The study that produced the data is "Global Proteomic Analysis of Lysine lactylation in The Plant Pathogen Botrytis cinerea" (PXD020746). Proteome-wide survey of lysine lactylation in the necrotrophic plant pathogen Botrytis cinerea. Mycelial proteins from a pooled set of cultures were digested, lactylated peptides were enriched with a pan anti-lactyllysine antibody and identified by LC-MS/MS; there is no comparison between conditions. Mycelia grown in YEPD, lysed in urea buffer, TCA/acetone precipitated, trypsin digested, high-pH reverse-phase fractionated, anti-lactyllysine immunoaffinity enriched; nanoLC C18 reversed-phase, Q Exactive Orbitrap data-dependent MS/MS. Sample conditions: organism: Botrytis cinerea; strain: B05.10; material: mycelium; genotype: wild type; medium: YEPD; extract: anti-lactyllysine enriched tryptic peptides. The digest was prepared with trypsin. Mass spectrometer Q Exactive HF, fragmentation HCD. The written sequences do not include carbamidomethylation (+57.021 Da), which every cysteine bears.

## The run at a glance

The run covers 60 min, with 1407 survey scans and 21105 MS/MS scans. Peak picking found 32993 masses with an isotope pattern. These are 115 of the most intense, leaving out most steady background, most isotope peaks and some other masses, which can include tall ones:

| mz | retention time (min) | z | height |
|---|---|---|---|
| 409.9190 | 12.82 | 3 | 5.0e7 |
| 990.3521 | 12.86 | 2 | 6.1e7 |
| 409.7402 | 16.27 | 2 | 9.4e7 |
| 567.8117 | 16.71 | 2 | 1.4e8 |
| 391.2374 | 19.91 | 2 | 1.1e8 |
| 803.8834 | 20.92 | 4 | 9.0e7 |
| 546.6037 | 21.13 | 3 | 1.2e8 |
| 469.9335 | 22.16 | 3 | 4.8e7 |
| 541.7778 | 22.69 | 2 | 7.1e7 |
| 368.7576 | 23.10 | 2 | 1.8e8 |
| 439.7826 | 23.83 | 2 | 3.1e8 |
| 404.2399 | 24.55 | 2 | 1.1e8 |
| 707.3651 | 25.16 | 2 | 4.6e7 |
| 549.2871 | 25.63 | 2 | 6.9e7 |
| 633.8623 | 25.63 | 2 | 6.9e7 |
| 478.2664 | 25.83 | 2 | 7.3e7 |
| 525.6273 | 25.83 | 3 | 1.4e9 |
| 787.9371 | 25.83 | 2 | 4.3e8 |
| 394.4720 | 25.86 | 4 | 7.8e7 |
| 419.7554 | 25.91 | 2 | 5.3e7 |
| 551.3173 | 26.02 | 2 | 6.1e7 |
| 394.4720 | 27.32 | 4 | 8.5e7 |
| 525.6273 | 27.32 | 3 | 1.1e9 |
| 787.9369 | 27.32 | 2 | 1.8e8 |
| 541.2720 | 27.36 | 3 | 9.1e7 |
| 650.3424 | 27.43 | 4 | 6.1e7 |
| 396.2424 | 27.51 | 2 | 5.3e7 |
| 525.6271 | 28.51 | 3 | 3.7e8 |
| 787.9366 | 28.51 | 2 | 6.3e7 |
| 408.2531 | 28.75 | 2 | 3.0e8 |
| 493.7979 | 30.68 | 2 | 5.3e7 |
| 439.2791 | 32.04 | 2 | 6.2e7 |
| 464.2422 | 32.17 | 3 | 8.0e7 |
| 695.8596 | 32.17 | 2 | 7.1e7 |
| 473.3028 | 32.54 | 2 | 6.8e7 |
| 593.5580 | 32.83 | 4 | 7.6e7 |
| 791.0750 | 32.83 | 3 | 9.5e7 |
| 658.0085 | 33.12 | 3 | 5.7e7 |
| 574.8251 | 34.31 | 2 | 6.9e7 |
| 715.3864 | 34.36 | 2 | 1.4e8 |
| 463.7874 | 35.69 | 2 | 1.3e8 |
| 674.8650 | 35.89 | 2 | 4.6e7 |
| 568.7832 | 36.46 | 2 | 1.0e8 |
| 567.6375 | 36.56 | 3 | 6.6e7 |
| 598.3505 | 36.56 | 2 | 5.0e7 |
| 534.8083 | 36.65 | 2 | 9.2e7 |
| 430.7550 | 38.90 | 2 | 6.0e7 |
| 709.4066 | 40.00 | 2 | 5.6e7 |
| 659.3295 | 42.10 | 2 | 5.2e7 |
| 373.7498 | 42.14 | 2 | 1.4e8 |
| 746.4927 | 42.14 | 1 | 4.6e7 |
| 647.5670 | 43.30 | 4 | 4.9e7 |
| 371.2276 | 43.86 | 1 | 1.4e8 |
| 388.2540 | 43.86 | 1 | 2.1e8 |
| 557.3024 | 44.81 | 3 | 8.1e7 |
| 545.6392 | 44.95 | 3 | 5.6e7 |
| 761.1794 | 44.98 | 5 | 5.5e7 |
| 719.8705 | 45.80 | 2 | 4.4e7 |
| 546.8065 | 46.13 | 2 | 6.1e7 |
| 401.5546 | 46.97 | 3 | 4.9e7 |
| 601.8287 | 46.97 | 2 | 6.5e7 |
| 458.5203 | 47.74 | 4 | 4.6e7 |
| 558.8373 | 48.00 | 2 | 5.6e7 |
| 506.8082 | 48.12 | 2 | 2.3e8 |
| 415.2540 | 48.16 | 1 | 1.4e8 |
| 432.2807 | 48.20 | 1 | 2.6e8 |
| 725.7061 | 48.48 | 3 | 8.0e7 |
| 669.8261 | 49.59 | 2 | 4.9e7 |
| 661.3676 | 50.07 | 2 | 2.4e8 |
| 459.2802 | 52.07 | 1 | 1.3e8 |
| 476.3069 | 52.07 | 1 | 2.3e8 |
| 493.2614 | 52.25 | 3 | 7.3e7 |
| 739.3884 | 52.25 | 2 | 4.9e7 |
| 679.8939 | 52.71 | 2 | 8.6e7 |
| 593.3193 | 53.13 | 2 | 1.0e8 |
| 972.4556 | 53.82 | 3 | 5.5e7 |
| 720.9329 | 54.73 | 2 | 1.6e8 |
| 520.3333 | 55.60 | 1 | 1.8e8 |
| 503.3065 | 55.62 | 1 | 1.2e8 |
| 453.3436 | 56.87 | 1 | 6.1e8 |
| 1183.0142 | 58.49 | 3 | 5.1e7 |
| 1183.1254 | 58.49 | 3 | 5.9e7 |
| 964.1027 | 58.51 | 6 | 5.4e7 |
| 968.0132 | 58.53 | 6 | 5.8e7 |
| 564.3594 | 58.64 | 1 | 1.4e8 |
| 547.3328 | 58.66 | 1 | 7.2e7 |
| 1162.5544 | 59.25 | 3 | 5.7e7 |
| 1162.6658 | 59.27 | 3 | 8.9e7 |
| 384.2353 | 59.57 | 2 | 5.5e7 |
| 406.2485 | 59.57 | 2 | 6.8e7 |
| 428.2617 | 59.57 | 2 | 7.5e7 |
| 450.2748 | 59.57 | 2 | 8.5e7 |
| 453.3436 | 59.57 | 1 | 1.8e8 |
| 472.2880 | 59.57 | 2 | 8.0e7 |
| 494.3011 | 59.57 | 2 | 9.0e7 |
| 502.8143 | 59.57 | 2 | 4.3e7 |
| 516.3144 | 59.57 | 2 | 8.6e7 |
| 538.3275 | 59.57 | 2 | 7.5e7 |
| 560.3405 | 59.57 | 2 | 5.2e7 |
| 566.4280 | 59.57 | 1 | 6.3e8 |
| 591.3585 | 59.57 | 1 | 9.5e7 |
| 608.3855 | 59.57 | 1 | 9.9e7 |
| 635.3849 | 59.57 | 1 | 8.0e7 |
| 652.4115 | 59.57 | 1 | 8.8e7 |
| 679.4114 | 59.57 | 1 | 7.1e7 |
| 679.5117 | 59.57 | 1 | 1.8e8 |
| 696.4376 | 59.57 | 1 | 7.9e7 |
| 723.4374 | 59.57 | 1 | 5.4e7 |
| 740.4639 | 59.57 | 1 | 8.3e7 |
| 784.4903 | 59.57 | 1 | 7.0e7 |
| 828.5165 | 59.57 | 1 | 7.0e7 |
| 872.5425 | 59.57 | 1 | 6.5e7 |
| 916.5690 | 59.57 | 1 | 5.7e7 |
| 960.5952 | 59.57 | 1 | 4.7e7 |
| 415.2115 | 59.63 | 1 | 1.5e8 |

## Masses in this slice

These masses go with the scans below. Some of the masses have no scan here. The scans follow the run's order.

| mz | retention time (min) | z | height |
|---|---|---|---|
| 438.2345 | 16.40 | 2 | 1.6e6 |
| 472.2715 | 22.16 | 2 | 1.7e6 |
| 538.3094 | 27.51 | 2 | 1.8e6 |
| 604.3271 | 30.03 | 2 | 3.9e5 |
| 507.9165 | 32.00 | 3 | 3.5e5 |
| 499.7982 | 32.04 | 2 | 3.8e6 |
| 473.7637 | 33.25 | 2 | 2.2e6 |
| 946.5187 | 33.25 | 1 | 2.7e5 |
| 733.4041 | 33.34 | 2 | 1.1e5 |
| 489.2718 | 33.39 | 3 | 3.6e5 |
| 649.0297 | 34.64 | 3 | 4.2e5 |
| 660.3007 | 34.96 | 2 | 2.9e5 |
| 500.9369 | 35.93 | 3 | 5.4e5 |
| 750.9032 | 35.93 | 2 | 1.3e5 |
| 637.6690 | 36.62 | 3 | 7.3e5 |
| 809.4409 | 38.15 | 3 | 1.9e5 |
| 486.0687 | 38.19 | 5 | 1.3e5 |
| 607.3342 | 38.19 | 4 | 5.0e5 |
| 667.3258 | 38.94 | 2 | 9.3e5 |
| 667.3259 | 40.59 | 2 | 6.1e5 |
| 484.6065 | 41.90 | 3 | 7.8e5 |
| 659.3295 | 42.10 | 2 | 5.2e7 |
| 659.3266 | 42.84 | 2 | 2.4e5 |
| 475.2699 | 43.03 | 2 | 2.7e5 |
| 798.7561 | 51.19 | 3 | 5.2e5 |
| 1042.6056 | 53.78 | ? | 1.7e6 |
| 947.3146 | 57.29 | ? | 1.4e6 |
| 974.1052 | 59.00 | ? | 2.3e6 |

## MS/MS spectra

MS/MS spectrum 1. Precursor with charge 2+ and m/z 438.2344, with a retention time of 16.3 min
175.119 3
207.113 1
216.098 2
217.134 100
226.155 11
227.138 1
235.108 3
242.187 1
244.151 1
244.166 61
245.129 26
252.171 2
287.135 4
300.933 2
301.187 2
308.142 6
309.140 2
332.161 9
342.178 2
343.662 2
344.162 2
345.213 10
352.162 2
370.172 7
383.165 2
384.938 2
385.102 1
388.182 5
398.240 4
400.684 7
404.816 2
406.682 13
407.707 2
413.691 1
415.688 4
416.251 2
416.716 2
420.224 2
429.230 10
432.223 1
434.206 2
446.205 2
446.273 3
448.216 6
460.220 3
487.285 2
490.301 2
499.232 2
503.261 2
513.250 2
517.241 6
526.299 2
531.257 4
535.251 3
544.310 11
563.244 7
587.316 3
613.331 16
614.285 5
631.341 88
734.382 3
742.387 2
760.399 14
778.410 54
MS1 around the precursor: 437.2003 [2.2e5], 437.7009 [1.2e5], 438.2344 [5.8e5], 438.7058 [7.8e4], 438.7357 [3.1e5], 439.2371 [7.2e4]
Ions assigned: 244.17 y2+; 345.21 y3+; 416.25 y4+; 487.29 y5+; 244.15 y5++; 544.31 y6+; 631.34 y7+; 778.41 y8+; 245.13 b2+; 332.16 b3+; 460.22 b5+; 531.26 b6+; 226.16 y2-H2O+; 227.14 y2-NH3+; 398.24 y4-H2O+; 526.30 y6-H2O+; 613.33 y7-H2O+; 760.40 y8-H2O+; 513.25 b6-H2O+; 217.13 a2+; 432.22 a5+; 503.26 a6+; 429.23 precursor-H2O++; 207.11 FS-CO internal; 216.10 SGA internal; 235.11 FS internal; 287.14 SGAA internal
Plausible peptides:
#1 PFSGAATPK, probability 99%

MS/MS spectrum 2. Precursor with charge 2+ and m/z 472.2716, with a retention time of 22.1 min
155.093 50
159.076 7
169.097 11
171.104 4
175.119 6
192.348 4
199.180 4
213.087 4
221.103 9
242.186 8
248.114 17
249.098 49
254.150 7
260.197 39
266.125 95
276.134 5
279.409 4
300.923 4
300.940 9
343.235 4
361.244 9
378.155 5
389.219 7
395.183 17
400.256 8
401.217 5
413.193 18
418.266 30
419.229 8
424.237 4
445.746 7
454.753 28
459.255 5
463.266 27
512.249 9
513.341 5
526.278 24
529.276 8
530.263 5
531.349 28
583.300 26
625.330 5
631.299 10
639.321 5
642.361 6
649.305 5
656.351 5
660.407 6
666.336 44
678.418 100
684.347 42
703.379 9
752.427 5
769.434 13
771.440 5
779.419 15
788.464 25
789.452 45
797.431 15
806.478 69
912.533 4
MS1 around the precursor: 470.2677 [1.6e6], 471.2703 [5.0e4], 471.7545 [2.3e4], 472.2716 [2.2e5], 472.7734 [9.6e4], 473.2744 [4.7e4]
Ions assigned: 260.20 y2+; 361.24 y3+; 418.27 y4+; 531.35 y5+; 678.42 y6+; 806.48 y7+; 266.13 b2+; 413.19 b3+; 526.28 b4+; 583.30 b5+; 684.35 b6+; 797.43 b7+; 242.19 y2-H2O+; 343.24 y3-H2O+; 400.26 y4-H2O+; 513.34 y5-H2O+; 660.41 y6-H2O+; 788.46 y7-H2O+; 789.45 y7-NH3+; 248.11 b2-H2O+; 249.10 b2-NH3+; 395.18 b3-H2O+; 666.34 b6-H2O+; 779.42 b7-H2O+; 656.35 a6+; 769.43 a7+; 463.27 precursor-H2O++; 159.08 GT internal; 276.13 QF internal; 389.22 QFL internal; 419.23 FLGT internal
Plausible peptides:
#1 HQFLGTLK, probability 99%

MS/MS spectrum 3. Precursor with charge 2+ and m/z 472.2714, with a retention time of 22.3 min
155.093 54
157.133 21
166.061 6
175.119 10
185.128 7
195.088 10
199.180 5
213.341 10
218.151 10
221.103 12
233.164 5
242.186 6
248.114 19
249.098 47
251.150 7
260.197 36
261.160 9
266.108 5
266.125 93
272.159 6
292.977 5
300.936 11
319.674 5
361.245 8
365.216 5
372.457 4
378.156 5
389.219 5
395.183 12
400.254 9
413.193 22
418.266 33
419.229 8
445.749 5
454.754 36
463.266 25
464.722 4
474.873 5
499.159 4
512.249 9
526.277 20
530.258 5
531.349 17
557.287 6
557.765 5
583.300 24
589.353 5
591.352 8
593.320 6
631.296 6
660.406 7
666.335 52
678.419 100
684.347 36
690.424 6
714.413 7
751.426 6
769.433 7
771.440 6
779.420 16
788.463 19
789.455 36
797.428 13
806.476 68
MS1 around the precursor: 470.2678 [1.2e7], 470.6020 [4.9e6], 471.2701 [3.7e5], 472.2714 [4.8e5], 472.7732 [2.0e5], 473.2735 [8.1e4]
The same precursor as scan 2 and at about the same time. Shared peaks include scan 2's b6+, b7+, y2+, y3+, y4+, y5+, y6+ and y7+.
Ions assigned: 260.20 y2+; 361.25 y3+; 418.27 y4+; 531.35 y5+; 678.42 y6+; 806.48 y7+; 266.13 b2+; 413.19 b3+; 526.28 b4+; 583.30 b5+; 684.35 b6+; 797.43 b7+; 242.19 y2-H2O+; 400.25 y4-H2O+; 660.41 y6-H2O+; 788.46 y7-H2O+; 789.46 y7-NH3+; 248.11 b2-H2O+; 249.10 b2-NH3+; 395.18 b3-H2O+; 666.34 b6-H2O+; 779.42 b7-H2O+; 769.43 a7+; 463.27 precursor-H2O++; 233.16 FL-CO internal; 261.16 FL internal; 272.16 LGT internal; 389.22 QFL internal; 419.23 FLGT internal
Plausible peptides:
#1 HQFLGTLK, probability 99%

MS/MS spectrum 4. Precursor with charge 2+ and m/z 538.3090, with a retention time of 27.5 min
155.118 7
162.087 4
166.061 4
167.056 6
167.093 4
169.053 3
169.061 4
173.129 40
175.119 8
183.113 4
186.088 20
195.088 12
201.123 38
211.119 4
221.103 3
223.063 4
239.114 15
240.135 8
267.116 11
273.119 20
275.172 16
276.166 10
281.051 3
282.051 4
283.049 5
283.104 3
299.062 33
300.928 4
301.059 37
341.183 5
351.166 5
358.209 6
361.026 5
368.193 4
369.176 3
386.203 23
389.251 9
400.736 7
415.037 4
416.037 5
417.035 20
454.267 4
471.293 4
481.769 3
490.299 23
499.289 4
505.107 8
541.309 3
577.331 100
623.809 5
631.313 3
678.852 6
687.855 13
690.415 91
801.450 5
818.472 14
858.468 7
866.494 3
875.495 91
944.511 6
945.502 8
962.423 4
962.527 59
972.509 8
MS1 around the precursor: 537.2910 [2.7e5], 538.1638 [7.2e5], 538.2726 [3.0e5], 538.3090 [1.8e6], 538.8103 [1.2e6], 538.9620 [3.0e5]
Ions assigned: 175.12 y1+; 276.17 y2+; 389.25 y3+; 490.30 y4+; 577.33 y5+; 690.42 y6+; 818.47 y7+; 875.50 y8+; 962.53 y9+; 481.77 y9++; 201.12 b2+; 386.20 b4+; 499.29 b5+; 801.45 y7-NH3+; 400.74 y7-H2O++; 858.47 y8-NH3+; 944.51 y9-H2O+; 945.50 y9-NH3+; 183.11 b2-H2O+; 240.14 b3-H2O+; 368.19 b4-H2O+; 369.18 b4-NH3+; 173.13 a2+; 358.21 a4+; 471.29 a5+; 186.09 GQ internal; 273.12 SGQ internal
Plausible peptides:
#1 LSGQLSTITR, probability 99%

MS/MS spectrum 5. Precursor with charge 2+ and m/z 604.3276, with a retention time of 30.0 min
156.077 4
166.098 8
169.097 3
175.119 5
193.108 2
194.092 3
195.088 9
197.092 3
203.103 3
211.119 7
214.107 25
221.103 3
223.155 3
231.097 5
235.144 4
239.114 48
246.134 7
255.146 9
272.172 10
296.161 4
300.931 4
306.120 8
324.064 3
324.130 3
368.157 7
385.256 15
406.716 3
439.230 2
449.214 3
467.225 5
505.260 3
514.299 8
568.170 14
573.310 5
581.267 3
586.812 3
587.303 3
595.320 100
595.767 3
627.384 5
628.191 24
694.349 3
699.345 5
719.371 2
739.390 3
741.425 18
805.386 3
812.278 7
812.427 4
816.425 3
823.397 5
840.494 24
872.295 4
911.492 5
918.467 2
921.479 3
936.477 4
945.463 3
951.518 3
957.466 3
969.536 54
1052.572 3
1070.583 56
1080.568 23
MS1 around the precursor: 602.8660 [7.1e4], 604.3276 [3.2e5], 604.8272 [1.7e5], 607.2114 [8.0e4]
Ions assigned: 175.12 y1+; 272.17 y2+; 385.26 y3+; 514.30 y4+; 627.38 y5+; 741.43 y6+; 840.49 y7+; 969.54 y8+; 1070.58 y9+; 239.11 b2+; 368.16 b3+; 467.23 b4+; 581.27 b5+; 694.35 b6+; 823.40 b7+; 936.48 b8+; 255.15 y2-NH3+; 951.52 y8-H2O+; 1052.57 y9-H2O+; 221.10 b2-H2O+; 449.21 b4-H2O+; 805.39 b7-H2O+; 918.47 b8-H2O+; 211.12 a2+; 439.23 a4+; 595.32 precursor-H2O++; 203.10 TE-CO internal; 231.10 TE internal
Plausible peptides:
#1 HTEVNIELPR, probability 99%

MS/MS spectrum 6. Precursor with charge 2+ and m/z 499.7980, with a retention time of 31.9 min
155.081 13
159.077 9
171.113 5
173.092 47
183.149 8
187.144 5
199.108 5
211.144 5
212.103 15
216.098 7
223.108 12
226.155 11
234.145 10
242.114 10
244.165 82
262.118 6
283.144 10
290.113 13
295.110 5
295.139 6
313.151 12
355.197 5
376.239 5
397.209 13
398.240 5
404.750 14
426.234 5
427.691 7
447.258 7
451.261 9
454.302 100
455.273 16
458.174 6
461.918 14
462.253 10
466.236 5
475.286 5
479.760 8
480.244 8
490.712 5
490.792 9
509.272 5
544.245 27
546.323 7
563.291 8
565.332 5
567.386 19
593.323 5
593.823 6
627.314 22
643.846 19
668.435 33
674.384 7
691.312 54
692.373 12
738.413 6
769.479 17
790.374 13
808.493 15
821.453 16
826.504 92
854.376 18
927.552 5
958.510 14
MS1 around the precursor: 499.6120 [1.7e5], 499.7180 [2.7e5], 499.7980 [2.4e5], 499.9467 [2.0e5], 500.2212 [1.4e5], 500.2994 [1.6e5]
Ions assigned: 244.17 y2+; 454.30 y4+; 567.39 y5+; 668.44 y6+; 769.48 y7+; 826.50 y8+; 927.55 y9+; 173.09 b2+; 226.16 y2-H2O+; 376.24 y7-H2O++; 808.49 y8-H2O+; 404.75 y8-H2O++; 455.27 y9-H2O++; 155.08 b2-H2O+; 212.10 b3-H2O+; 313.15 b4-H2O+; 490.79 precursor-H2O++; 159.08 TG internal; 183.15 IP-CO internal; 211.14 IP internal
Plausible peptides:
#1 ATGTTIPLPK, probability 99%

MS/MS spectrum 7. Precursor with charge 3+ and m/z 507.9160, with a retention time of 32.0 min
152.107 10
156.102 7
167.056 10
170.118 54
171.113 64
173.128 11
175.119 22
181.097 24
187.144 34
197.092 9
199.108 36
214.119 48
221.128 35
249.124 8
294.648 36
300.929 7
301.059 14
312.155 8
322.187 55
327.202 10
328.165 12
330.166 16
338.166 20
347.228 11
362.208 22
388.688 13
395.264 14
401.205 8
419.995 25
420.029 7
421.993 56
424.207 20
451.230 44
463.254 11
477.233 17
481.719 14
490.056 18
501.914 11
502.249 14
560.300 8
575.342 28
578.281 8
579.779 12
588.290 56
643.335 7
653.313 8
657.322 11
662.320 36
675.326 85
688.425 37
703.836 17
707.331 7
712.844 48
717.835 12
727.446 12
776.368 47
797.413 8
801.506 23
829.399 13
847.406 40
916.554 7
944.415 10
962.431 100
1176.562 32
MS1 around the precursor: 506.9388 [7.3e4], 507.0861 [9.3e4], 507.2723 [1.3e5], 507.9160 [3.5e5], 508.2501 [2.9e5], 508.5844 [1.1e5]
Ions assigned: 175.12 y1+; 322.19 y2+; 451.23 y3+; 588.29 y4+; 294.65 y4++; 776.37 y6+; 388.69 y6++; 962.43 y8+; 481.72 y8++; 1176.56 y9+; 662.32 y10++; 712.84 y11++; 199.11 b2+; 944.42 y8-H2O+; 579.78 y9-H2O++; 653.31 y10-H2O++; 703.84 y11-H2O++; 181.10 b2-H2O+; 328.17 b3-H2O+; 657.32 b5-H2O+; 171.11 a2+; 501.91 precursor-H2O+++; 221.13 TF-CO internal; 249.12 TF internal; 330.17 K(hib)D internal; 362.21 FK(hib) internal; 401.21 K(hib)DA internal; 463.25 TFK(hib) internal; 477.23 FK(hib)D internal; 502.25 K(hib)DAT internal; 578.28 TFK(hib)D internal
Plausible peptides:
#1 PTFK(hib)DATSHEFR, probability 90%

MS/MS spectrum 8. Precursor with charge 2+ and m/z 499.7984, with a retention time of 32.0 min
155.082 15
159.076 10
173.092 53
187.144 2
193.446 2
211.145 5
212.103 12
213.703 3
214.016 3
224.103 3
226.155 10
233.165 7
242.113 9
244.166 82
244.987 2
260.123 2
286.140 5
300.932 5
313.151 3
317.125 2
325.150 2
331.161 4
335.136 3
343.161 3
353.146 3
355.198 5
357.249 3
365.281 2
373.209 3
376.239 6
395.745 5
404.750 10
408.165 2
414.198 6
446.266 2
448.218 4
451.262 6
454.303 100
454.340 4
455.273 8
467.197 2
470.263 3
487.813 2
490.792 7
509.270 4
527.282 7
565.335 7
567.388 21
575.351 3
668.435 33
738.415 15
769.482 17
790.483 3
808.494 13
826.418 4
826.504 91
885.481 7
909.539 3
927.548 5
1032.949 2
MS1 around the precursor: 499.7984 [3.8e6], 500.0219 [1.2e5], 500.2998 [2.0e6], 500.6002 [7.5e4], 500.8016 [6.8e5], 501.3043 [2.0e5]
Same precursor as scan 6 and at about the same time. Recurring here: that scan's b2+, y2+, y4+, y5+, y6+, y7+, y8+ and y9+.
Ions assigned: 244.17 y2+; 357.25 y3+; 454.30 y4+; 567.39 y5+; 668.44 y6+; 769.48 y7+; 826.50 y8+; 927.55 y9+; 173.09 b2+; 331.16 b4+; 226.16 y2-H2O+; 376.24 y7-H2O++; 808.49 y8-H2O+; 404.75 y8-H2O++; 909.54 y9-H2O+; 455.27 y9-H2O++; 155.08 b2-H2O+; 212.10 b3-H2O+; 313.15 b4-H2O+; 414.20 b5-H2O+; 527.28 b6-H2O+; 490.79 precursor-H2O++; 159.08 TG internal; 211.15 IP internal; 242.11 TGT-H2O internal; 260.12 TGT internal; 373.21 GTTI internal
Plausible peptides:
#1 ATGTTIPLPK, probability 99%

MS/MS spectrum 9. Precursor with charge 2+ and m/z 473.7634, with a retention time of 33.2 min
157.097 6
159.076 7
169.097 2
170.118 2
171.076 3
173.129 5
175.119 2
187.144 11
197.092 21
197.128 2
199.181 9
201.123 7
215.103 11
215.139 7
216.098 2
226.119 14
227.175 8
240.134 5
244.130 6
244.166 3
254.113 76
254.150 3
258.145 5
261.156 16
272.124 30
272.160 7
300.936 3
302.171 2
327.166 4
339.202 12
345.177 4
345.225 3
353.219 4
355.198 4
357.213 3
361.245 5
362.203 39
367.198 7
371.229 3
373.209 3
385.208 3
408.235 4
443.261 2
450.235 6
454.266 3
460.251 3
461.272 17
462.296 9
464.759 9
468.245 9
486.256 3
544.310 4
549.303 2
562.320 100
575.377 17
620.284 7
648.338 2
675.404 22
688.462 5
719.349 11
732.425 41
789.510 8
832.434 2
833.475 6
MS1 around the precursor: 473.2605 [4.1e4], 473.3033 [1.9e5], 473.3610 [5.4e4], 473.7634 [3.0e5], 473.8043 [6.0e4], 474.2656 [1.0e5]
Ions assigned: 261.16 y2+; 362.20 y3+; 461.27 y4+; 562.32 y5+; 675.40 y6+; 732.43 y7+; 833.48 y8+; 215.10 b2+; 272.12 b3+; 385.21 b4+; 486.26 b5+; 345.18 y3-NH3+; 443.26 y4-H2O+; 544.31 y5-H2O+; 408.24 y8-H2O++; 197.09 b2-H2O+; 254.11 b3-H2O+; 367.20 b4-H2O+; 468.25 b5-H2O+; 244.13 a3+; 357.21 a4+; 464.76 precursor-H2O++; 159.08 TG internal; 173.13 TV-CO internal; 187.14 IT-CO internal; 197.13 IT-H2O internal; 201.12 TV internal; 215.14 IT internal; 216.10 TN internal; 254.15 TGI-H2O internal; 272.16 TGI internal; 302.17 TVT internal; 371.23 GITV internal; 373.21 TGIT internal
Plausible peptides:
#1 (ac)-ATGITVTNK, probability 99%

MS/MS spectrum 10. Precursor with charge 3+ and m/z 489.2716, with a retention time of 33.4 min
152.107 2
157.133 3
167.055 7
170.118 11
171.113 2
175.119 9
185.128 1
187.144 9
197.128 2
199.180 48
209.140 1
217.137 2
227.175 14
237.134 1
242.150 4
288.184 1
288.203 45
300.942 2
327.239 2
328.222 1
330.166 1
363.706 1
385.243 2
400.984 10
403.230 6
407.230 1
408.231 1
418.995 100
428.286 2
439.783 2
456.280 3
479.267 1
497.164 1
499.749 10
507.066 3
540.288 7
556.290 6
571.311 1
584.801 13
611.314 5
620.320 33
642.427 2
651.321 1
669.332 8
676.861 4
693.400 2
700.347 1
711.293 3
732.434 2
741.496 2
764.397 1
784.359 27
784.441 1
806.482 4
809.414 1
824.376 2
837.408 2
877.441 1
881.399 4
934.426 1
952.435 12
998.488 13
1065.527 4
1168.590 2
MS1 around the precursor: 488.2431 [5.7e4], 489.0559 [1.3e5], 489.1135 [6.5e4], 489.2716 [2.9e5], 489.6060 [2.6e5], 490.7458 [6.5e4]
Ions assigned: 175.12 y1+; 288.20 y2+; 403.23 y3+; 540.29 y4+; 669.33 y5+; 784.36 y6+; 998.49 y7+; 499.75 y7++; 556.29 y8++; 1168.59 y9+; 584.80 y9++; 620.32 y10++; 676.86 y11++; 227.18 b2+; 651.32 y5-H2O+; 611.31 y10-H2O++; 199.18 a2+; 157.13 IA-CO internal; 171.11 GL internal; 185.13 IA internal; 242.15 IAG internal; 328.22 LK(hib) internal; 330.17 K(hib)D internal; 385.24 GLK(hib) internal; 456.28 AGLK(hib) internal; 497.16 DEHD internal
Plausible peptides:
#1 IIAGLK(hib)DEHDIR, probability 90%

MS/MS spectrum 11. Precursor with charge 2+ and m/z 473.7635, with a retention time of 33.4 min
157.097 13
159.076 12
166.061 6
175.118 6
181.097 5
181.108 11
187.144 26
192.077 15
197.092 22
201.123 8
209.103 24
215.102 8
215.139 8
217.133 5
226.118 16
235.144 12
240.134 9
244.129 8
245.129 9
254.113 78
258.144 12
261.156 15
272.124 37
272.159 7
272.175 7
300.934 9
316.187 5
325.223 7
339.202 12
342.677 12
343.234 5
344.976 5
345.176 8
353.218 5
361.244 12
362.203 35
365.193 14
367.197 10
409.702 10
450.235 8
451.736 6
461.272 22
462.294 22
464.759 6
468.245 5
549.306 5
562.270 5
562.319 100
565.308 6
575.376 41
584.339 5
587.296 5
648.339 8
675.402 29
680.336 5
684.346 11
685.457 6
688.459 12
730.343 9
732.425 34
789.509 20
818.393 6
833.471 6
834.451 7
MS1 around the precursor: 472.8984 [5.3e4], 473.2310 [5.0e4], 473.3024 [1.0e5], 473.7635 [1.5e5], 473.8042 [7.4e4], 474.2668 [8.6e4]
Same precursor as scan 9 and at about the same time. Recurring here: that scan's b3+, y2+, y3+, y4+, y5+, y6+, y7+ and y8+.
Ions assigned: 261.16 y2+; 362.20 y3+; 461.27 y4+; 562.32 y5+; 675.40 y6+; 732.43 y7+; 833.47 y8+; 215.10 b2+; 272.12 b3+; 345.18 y3-NH3+; 197.09 b2-H2O+; 254.11 b3-H2O+; 367.20 b4-H2O+; 468.25 b5-H2O+; 244.13 a3+; 464.76 precursor-H2O++; 159.08 TG internal; 187.14 IT-CO internal; 201.12 TV internal; 215.14 IT internal; 272.16 TGI internal
Plausible peptides:
#1 (ac)-ATGITVTNK, probability 99%

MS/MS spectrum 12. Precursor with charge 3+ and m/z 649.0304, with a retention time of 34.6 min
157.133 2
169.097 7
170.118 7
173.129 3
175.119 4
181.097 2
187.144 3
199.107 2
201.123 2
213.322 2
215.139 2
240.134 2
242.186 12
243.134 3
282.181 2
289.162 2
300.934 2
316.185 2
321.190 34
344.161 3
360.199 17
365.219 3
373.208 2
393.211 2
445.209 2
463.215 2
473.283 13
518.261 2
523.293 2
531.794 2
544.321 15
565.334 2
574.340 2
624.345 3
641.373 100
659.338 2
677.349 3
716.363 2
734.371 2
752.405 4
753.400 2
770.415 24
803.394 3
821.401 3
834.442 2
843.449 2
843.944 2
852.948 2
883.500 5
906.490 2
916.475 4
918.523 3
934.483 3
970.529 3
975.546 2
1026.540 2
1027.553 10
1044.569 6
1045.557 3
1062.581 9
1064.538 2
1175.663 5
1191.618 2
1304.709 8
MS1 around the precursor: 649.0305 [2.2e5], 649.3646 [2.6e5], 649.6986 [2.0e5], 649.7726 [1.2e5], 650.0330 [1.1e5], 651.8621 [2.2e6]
Ions assigned: 175.12 y1+; 289.16 y2+; 360.20 y3+; 473.28 y4+; 544.32 y5+; 641.37 y6+; 321.19 y6++; 770.42 y7+; 883.50 y8+; 970.53 y9+; 1027.55 y10+; 753.40 y13++; 242.19 b2+; 918.52 b7+; 975.55 b8+; 1062.58 b9+; 531.79 b9++; 1175.66 b10+; 1304.71 b11+; 624.35 y6-NH3+; 752.41 y7-H2O+; 843.45 y15-H2O++; 843.94 y15-NH3++; 1044.57 b9-H2O+; 1045.56 b9-NH3+; 169.10 PA internal; 173.13 SI-CO internal; 181.10 PT-H2O internal; 199.11 PT internal; 201.12 SI internal; 215.14 IE-CO internal; 243.13 IE internal; 282.18 PAI internal; 316.19 TK(hib) internal; 373.21 TK(hib)G internal; 463.22 PTYT internal; 677.35 PTYTK(hib) internal; 734.37 PTYTK(hib)G internal
Plausible peptides:
#1 IKPTYTK(hib)GSIEPAIANR, probability 90%

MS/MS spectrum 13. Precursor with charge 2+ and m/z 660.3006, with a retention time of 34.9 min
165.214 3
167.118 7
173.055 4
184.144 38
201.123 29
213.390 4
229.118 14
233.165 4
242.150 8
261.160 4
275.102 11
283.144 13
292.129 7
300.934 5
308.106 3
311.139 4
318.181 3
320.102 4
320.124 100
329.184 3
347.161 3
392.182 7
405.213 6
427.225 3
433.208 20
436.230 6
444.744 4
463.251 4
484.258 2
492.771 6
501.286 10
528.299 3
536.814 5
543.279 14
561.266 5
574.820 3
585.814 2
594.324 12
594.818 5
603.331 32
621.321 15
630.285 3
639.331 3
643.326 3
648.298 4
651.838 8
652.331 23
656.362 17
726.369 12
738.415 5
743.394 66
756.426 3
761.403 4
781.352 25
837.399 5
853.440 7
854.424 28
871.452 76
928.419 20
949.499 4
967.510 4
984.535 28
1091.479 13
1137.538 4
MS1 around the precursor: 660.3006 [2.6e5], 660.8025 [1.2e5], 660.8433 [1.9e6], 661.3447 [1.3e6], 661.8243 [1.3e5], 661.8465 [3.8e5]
Ions assigned: 463.25 y5+; 621.32 y7+; 781.35 y8+; 928.42 y9+; 1091.48 y10+; 229.12 b2+; 392.18 b3+; 201.12 a2+
Plausible peptides:
#1 DIYFCGTSSAAK, probability 85%

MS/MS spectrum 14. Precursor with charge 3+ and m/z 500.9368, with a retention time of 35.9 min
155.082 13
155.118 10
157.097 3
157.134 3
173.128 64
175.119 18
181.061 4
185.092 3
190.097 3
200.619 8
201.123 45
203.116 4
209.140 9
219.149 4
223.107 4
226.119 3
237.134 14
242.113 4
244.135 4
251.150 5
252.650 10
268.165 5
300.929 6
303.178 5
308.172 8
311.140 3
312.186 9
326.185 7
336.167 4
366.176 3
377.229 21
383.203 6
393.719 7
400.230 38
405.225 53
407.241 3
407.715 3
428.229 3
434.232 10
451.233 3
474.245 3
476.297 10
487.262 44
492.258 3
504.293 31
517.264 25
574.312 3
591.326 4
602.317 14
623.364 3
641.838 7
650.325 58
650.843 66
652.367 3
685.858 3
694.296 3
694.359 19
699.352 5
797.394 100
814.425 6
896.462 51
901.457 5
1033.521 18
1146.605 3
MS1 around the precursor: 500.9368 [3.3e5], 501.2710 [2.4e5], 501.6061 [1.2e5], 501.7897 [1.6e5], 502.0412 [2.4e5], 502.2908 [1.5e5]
Ions assigned: 175.12 y1+; 303.18 y2+; 400.23 y3+; 200.62 y3++; 487.26 y4+; 244.14 y4++; 650.33 y5+; 797.39 y6+; 896.46 y7+; 1033.52 y8+; 517.26 y8++; 1146.61 y9+; 602.32 y10++; 650.84 y11++; 434.23 y11+++; 694.36 y12++; 201.12 b2+; 383.20 y3-NH3+; 641.84 y11-H2O++; 173.13 a2+; 155.08 PG internal; 157.10 SP-CO internal; 185.09 SP internal; 209.14 HV-CO internal; 226.12 PQ internal; 237.13 HV internal; 242.11 SPG internal; 251.15 LH internal; 268.17 PGL internal; 308.17 GLH internal; 311.14 FY internal; 405.23 PGLH internal; 407.24 GLHV internal; 504.29 PGLHV internal
Plausible peptides:
#1 LSPGLHVFYSPQR, probability 99%

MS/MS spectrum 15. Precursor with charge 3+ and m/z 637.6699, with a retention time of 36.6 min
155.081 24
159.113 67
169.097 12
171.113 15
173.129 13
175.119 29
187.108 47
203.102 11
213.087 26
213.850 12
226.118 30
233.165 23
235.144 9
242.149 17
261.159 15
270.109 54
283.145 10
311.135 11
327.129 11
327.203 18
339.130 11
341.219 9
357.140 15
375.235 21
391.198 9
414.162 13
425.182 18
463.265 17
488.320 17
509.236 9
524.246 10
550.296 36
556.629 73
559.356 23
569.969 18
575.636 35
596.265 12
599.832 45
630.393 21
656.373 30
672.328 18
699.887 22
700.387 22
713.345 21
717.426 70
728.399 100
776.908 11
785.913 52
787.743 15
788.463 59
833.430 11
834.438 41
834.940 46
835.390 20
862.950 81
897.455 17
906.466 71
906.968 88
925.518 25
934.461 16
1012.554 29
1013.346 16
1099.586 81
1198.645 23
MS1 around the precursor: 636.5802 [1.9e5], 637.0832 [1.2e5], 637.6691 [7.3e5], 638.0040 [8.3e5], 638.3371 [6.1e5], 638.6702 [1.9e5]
Ions assigned: 175.12 y1+; 375.24 y3+; 488.32 y4+; 559.36 y5+; 630.39 y6+; 717.43 y7+; 788.46 y8+; 925.52 y9+; 463.27 y9++; 1012.55 y10+; 1099.59 y11+; 550.30 y11++; 1198.65 y12+; 599.83 y12++; 656.37 y13++; 699.89 y14++; 728.40 y15++; 785.91 y16++; 834.44 y17++; 556.63 y17+++; 862.95 y18++; 575.64 y18+++; 906.47 y19++; 187.11 b2+; 713.35 b8+; 776.91 y16-H2O++; 897.46 y19-H2O++; 169.10 b2-H2O+; 226.12 b3-H2O+; 159.11 a2+; 155.08 GP internal; 213.09 PD internal; 270.11 GPD internal; 327.13 GPDG internal; 357.14 SGPD internal; 700.39 y14++ isotope; 834.94 y17++ isotope; 906.97 y19++ isotope
Plausible peptides:
#1 VSGPDGSLVSSHASAAISLR, probability 99%

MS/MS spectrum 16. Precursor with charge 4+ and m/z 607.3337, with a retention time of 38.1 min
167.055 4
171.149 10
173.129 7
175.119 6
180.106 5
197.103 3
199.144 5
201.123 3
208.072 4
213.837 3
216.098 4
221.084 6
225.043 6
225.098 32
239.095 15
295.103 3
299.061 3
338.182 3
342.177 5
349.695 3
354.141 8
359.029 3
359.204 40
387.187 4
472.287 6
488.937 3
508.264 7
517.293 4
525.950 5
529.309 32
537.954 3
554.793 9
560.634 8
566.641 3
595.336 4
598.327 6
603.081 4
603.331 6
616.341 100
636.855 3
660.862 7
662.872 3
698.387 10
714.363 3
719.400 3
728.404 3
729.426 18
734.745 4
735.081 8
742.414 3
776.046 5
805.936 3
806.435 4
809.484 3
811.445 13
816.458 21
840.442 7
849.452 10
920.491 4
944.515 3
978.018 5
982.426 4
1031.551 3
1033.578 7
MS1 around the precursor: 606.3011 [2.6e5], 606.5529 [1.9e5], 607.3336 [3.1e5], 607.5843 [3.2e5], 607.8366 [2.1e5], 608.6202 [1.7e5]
Ions assigned: 175.12 y1+; 359.20 y3+; 180.11 y3++; 472.29 y4+; 529.31 y5+; 616.34 y6+; 729.43 y7+; 816.46 y8+; 944.52 y9+; 1031.55 y10+; 734.75 y20+++; 225.10 b2+; 354.14 b3+; 920.49 b8+; 1033.58 b9+; 517.29 b9++; 662.87 b11++; 698.39 b12++; 805.94 b14++; 849.45 b15++; 566.64 b15+++; 978.02 b18++; 342.18 y3-NH3+; 598.33 y6-H2O+; 840.44 b15-H2O++; 197.10 a2+; 603.08 precursor-NH3++++; 173.13 SI-CO internal; 201.12 SI internal; 216.10 SQ internal; 603.33 precursor-NH3++++ isotope; 735.08 y20+++ isotope; 806.44 b14++ isotope
Plausible peptides:
#1 SHESPRLLIKYASQSISGIPSR, probability 99%

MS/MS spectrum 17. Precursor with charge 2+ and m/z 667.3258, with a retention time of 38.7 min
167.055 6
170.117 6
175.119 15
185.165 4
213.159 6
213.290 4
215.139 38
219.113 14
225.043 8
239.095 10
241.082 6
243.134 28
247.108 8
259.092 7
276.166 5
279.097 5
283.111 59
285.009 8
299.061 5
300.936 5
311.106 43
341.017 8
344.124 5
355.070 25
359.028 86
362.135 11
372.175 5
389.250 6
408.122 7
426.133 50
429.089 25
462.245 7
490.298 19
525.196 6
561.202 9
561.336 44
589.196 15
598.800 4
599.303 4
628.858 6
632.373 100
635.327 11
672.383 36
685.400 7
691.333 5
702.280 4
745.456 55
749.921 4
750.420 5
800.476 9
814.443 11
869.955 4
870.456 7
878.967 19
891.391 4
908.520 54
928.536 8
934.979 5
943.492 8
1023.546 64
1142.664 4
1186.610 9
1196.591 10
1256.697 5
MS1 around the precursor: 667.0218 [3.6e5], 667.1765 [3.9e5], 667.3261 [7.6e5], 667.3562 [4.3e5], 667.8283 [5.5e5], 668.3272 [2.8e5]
Ions assigned: 175.12 y1+; 389.25 y2+; 490.30 y3+; 561.34 y4+; 632.37 y5+; 745.46 y6+; 908.52 y7+; 1023.55 y8+; 1186.61 y9+; 311.11 b2+; 426.13 b3+; 589.20 b4+; 702.28 b5+; 247.11 b2-CH4SO+; 362.14 b3-CH4SO+; 408.12 b3-H2O+; 525.20 b4-CH4SO+; 283.11 a2+; 561.20 a4+; 635.33 precursor-CH4SO++; 279.10 YD internal
Plausible peptides:
#1 M(ox)YDYLAATK(hib)R, probability 90%

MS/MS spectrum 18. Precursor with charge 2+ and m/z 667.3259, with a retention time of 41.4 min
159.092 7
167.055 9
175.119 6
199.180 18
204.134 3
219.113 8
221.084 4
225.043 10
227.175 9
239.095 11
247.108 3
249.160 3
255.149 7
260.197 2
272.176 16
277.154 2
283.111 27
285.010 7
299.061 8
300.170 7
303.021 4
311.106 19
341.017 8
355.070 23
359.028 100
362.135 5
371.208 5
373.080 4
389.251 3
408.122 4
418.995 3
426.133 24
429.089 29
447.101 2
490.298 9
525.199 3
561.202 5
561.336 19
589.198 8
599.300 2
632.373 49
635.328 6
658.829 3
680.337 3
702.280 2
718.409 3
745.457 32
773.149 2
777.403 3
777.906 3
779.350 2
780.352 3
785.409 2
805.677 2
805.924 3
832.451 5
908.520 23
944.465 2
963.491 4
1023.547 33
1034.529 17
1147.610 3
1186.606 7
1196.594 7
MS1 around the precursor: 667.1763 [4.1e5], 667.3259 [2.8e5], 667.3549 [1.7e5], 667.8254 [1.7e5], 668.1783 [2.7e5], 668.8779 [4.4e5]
The same precursor as scan 17, but 3 min later. The peaks in common include that scan's y2+, y3+, y4+, y5+, y6+, y7+, y8+ and y9+.
Ions assigned: 175.12 y1+; 389.25 y2+; 490.30 y3+; 561.34 y4+; 632.37 y5+; 745.46 y6+; 908.52 y7+; 1023.55 y8+; 1186.61 y9+; 311.11 b2+; 426.13 b3+; 589.20 b4+; 702.28 b5+; 247.11 b2-CH4SO+; 362.14 b3-CH4SO+; 408.12 b3-H2O+; 525.20 b4-CH4SO+; 780.35 b7-CH4SO+; 283.11 a2+; 561.20 a4+; 635.33 precursor-CH4SO++
Plausible peptides:
#1 M(ox)YDYLAATK(hib)R, probability 90%

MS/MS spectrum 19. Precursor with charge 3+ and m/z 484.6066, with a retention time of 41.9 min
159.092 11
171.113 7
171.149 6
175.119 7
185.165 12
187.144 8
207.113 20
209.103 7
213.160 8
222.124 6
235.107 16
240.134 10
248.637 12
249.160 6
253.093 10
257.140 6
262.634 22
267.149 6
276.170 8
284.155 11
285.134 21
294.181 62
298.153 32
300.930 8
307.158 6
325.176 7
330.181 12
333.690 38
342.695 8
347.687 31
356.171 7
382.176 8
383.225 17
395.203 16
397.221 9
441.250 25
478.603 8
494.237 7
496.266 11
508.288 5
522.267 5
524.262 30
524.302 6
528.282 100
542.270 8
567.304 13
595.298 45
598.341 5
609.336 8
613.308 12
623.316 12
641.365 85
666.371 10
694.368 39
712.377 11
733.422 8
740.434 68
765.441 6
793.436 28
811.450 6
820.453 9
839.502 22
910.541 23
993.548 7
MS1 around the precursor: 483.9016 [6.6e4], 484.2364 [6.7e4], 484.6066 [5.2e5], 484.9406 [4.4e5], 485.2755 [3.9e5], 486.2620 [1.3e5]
Ions assigned: 294.18 y2+; 441.25 y3+; 528.28 y4+; 641.37 y5+; 740.43 y6+; 839.50 y7+; 910.54 y8+; 524.30 y9++; 542.27 b4+; 613.31 b5+; 307.16 b5++; 712.38 b6+; 811.45 b7+; 276.17 y2-H2O+; 240.13 b2-H2O+; 524.26 b4-H2O+; 262.63 b4-H2O++; 595.30 b5-H2O+; 298.15 b5-H2O++; 694.37 b6-H2O+; 347.69 b6-H2O++; 793.44 b7-H2O+; 397.22 b7-H2O++; 993.55 b9-H2O+; 478.60 precursor-H2O+++; 171.11 AV internal; 185.17 VI-CO internal; 207.11 SF-CO internal; 209.10 HA internal; 213.16 VI internal; 235.11 SF internal; 257.14 FH-CO internal; 285.13 FH internal; 356.17 FHA internal; 382.18 SFF internal
Plausible peptides:
#1 EKFHAVVISFFK, probability 99%

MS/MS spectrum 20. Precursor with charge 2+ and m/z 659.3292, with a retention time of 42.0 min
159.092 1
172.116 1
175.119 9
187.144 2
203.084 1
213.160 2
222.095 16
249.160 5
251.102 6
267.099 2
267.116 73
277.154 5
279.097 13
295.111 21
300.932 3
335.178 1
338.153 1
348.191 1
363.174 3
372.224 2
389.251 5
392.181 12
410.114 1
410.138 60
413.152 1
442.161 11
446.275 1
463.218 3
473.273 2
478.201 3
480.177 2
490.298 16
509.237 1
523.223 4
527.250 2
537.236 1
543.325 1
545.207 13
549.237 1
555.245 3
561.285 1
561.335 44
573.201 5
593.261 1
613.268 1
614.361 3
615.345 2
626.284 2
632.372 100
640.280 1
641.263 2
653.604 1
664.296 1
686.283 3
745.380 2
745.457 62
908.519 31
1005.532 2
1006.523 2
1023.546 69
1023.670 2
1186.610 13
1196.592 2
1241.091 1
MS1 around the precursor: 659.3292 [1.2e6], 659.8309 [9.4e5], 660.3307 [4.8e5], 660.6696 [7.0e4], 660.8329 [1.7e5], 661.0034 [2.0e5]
Relative to scan 17, this peptide measures about 15.99 Da lighter. Shared peaks include that scan's y2+, y3+, y4+, y5+, y6+, y7+, y8+ and y9+. Shifted by that mass: scan 17's b2+ to 295.11, b3+ to 410.14, b4+ to 573.20, b5+ to 686.28.
Ions assigned: 175.12 y1+; 389.25 y2+; 490.30 y3+; 561.34 y4+; 632.37 y5+; 745.46 y6+; 908.52 y7+; 1023.55 y8+; 1186.61 y9+; 295.11 b2+; 410.14 b3+; 573.20 b4+; 686.28 b5+; 372.22 y2-NH3+; 473.27 y3-NH3+; 543.33 y4-H2O+; 614.36 y5-H2O+; 615.35 y5-NH3+; 1005.53 y8-H2O+; 1006.52 y8-NH3+; 267.12 a2+; 545.21 a4+; 249.16 YL-CO internal; 251.10 YD-CO internal; 277.15 YL internal; 279.10 YD internal; 348.19 YLA internal; 392.18 DYL internal; 442.16 YDY internal; 463.22 DYLA internal; 555.25 YDYL internal
Plausible peptides:
#1 MYDYLAATK(hib)R, probability 90%

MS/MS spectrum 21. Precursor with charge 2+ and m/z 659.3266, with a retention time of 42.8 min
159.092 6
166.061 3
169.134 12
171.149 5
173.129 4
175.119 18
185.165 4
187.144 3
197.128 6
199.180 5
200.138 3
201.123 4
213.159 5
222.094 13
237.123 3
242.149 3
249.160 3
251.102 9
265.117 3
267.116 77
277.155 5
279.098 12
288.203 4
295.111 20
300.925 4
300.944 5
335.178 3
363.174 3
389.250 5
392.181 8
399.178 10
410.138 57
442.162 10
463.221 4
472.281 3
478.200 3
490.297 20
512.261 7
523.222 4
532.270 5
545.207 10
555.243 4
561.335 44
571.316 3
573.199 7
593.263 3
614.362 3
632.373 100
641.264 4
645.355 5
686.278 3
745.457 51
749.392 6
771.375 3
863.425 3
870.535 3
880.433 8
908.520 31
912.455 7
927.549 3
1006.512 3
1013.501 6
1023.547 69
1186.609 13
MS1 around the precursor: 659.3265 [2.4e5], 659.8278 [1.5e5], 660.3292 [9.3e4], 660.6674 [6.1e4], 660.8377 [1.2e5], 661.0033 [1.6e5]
The same precursor as scan 20. Recurring here: scan 20's y2+, y3+, y4+, y5+, y6+, y7+, y8+ and y9+.
Ions assigned: 175.12 y1+; 389.25 y2+; 490.30 y3+; 561.34 y4+; 632.37 y5+; 745.46 y6+; 908.52 y7+; 1023.55 y8+; 1186.61 y9+; 295.11 b2+; 410.14 b3+; 573.20 b4+; 686.28 b5+; 614.36 y5-H2O+; 1006.51 y8-NH3+; 267.12 a2+; 545.21 a4+; 249.16 YL-CO internal; 251.10 YD-CO internal; 277.16 YL internal; 279.10 YD internal; 392.18 DYL internal; 442.16 YDY internal; 463.22 DYLA internal; 555.24 YDYL internal
Plausible peptides:
#1 MYDYLAATK(hib)R, probability 90%

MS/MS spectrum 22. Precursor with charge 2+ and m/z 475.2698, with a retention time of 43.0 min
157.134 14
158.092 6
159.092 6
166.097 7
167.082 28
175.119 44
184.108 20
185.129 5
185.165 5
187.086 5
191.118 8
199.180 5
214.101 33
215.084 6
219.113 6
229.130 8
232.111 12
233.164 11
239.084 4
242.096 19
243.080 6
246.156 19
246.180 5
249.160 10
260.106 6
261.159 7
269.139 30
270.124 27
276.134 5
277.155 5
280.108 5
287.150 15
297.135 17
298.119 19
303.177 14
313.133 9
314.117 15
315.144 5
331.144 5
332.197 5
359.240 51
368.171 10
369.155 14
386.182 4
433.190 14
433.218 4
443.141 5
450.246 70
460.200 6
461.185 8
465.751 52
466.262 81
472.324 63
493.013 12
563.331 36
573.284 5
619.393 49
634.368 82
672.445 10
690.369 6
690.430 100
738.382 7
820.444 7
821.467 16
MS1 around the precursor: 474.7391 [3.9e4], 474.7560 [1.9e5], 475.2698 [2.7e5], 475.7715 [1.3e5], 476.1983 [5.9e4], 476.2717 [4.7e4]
Ions assigned: 175.12 y1+; 246.16 y2+; 359.24 y3+; 472.32 y4+; 619.39 y5+; 690.43 y6+; 821.47 y7+; 260.11 b2+; 331.14 b3+; 158.09 y1-NH3+; 229.13 y2-NH3+; 242.10 b2-H2O+; 243.08 b2-NH3+; 313.13 b3-H2O+; 314.12 b3-NH3+; 460.20 b4-H2O+; 461.19 b4-NH3+; 573.28 b5-H2O+; 232.11 a2+; 466.26 precursor-H2O++; 157.13 IA-CO internal; 185.13 IA internal; 191.12 AF-CO internal; 219.11 AF internal; 233.16 FL-CO internal; 261.16 FL internal; 332.20 AFL internal
Plausible peptides:
#1 QMAFLIAR, probability 99%

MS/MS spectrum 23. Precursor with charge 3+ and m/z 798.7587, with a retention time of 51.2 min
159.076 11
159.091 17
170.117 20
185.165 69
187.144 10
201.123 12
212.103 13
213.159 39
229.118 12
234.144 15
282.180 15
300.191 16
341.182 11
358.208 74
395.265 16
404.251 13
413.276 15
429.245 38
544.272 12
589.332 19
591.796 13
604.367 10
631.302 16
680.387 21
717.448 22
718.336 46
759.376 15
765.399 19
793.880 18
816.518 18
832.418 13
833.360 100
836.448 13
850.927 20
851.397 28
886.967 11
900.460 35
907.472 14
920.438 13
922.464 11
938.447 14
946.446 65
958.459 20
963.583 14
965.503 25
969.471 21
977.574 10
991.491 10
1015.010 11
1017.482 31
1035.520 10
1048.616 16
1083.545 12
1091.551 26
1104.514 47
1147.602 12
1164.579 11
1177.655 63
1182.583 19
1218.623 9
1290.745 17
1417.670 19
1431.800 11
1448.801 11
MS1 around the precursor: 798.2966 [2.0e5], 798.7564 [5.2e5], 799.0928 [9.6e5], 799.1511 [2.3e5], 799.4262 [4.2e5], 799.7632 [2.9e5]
Ions assigned: 358.21 y3+; 429.25 y4+; 544.27 y5+; 631.30 y6+; 718.34 y7+; 833.36 y8+; 946.45 y9+; 1017.48 y10+; 1104.51 y11+; 1417.67 y14+; 991.49 y19++; 1091.55 y21++; 213.16 b2+; 300.19 b3+; 413.28 b4+; 977.57 b9+; 1048.62 b10+; 1177.66 b11+; 589.33 b11++; 1290.75 b12+; 1448.80 b14+; 341.18 y3-NH3+; 282.18 b3-H2O+; 395.27 b4-H2O+; 680.39 b13-H2O++; 185.17 a2+; 159.08 SA internal; 201.12 LS internal; 212.10 PN internal; 229.12 ID internal
Plausible peptides:
#1 VLSLISNHIAEISAIDSSDAPNK, probability 99%

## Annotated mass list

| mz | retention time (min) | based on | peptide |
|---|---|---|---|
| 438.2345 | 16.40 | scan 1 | PFSGAATPK |
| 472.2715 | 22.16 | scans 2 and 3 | HQFLGTLK |
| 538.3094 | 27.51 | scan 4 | LSGQLSTITR |
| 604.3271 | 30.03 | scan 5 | HTEVNIELPR |
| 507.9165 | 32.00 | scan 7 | PTFK(hib)DATSHEFR |
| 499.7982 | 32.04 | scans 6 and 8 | ATGTTIPLPK |
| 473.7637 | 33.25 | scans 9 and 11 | (ac)-ATGITVTNK |
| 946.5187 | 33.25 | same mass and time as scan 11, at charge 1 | (ac)-ATGITVTNK |
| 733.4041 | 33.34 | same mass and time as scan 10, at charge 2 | IIAGLK(hib)DEHDIR |
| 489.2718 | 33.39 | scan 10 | IIAGLK(hib)DEHDIR |
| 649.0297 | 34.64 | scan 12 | IKPTYTK(hib)GSIEPAIANR |
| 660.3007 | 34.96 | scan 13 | DIYFCGTSSAAK |
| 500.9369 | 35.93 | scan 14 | LSPGLHVFYSPQR |
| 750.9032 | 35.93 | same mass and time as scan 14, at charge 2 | LSPGLHVFYSPQR |
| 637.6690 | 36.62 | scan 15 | VSGPDGSLVSSHASAAISLR |
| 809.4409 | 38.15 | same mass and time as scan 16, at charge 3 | SHESPRLLIKYASQSISGIPSR |
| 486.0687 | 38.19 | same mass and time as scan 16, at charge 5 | SHESPRLLIKYASQSISGIPSR |
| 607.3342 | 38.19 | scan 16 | SHESPRLLIKYASQSISGIPSR |
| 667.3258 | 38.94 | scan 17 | M(ox)YDYLAATK(hib)R |
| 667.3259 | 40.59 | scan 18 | M(ox)YDYLAATK(hib)R |
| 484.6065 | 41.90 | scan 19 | EKFHAVVISFFK |
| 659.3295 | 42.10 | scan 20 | MYDYLAATK(hib)R |
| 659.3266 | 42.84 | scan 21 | MYDYLAATK(hib)R |
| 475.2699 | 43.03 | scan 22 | QMAFLIAR |
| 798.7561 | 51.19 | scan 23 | VLSLISNHIAEISAIDSSDAPNK |
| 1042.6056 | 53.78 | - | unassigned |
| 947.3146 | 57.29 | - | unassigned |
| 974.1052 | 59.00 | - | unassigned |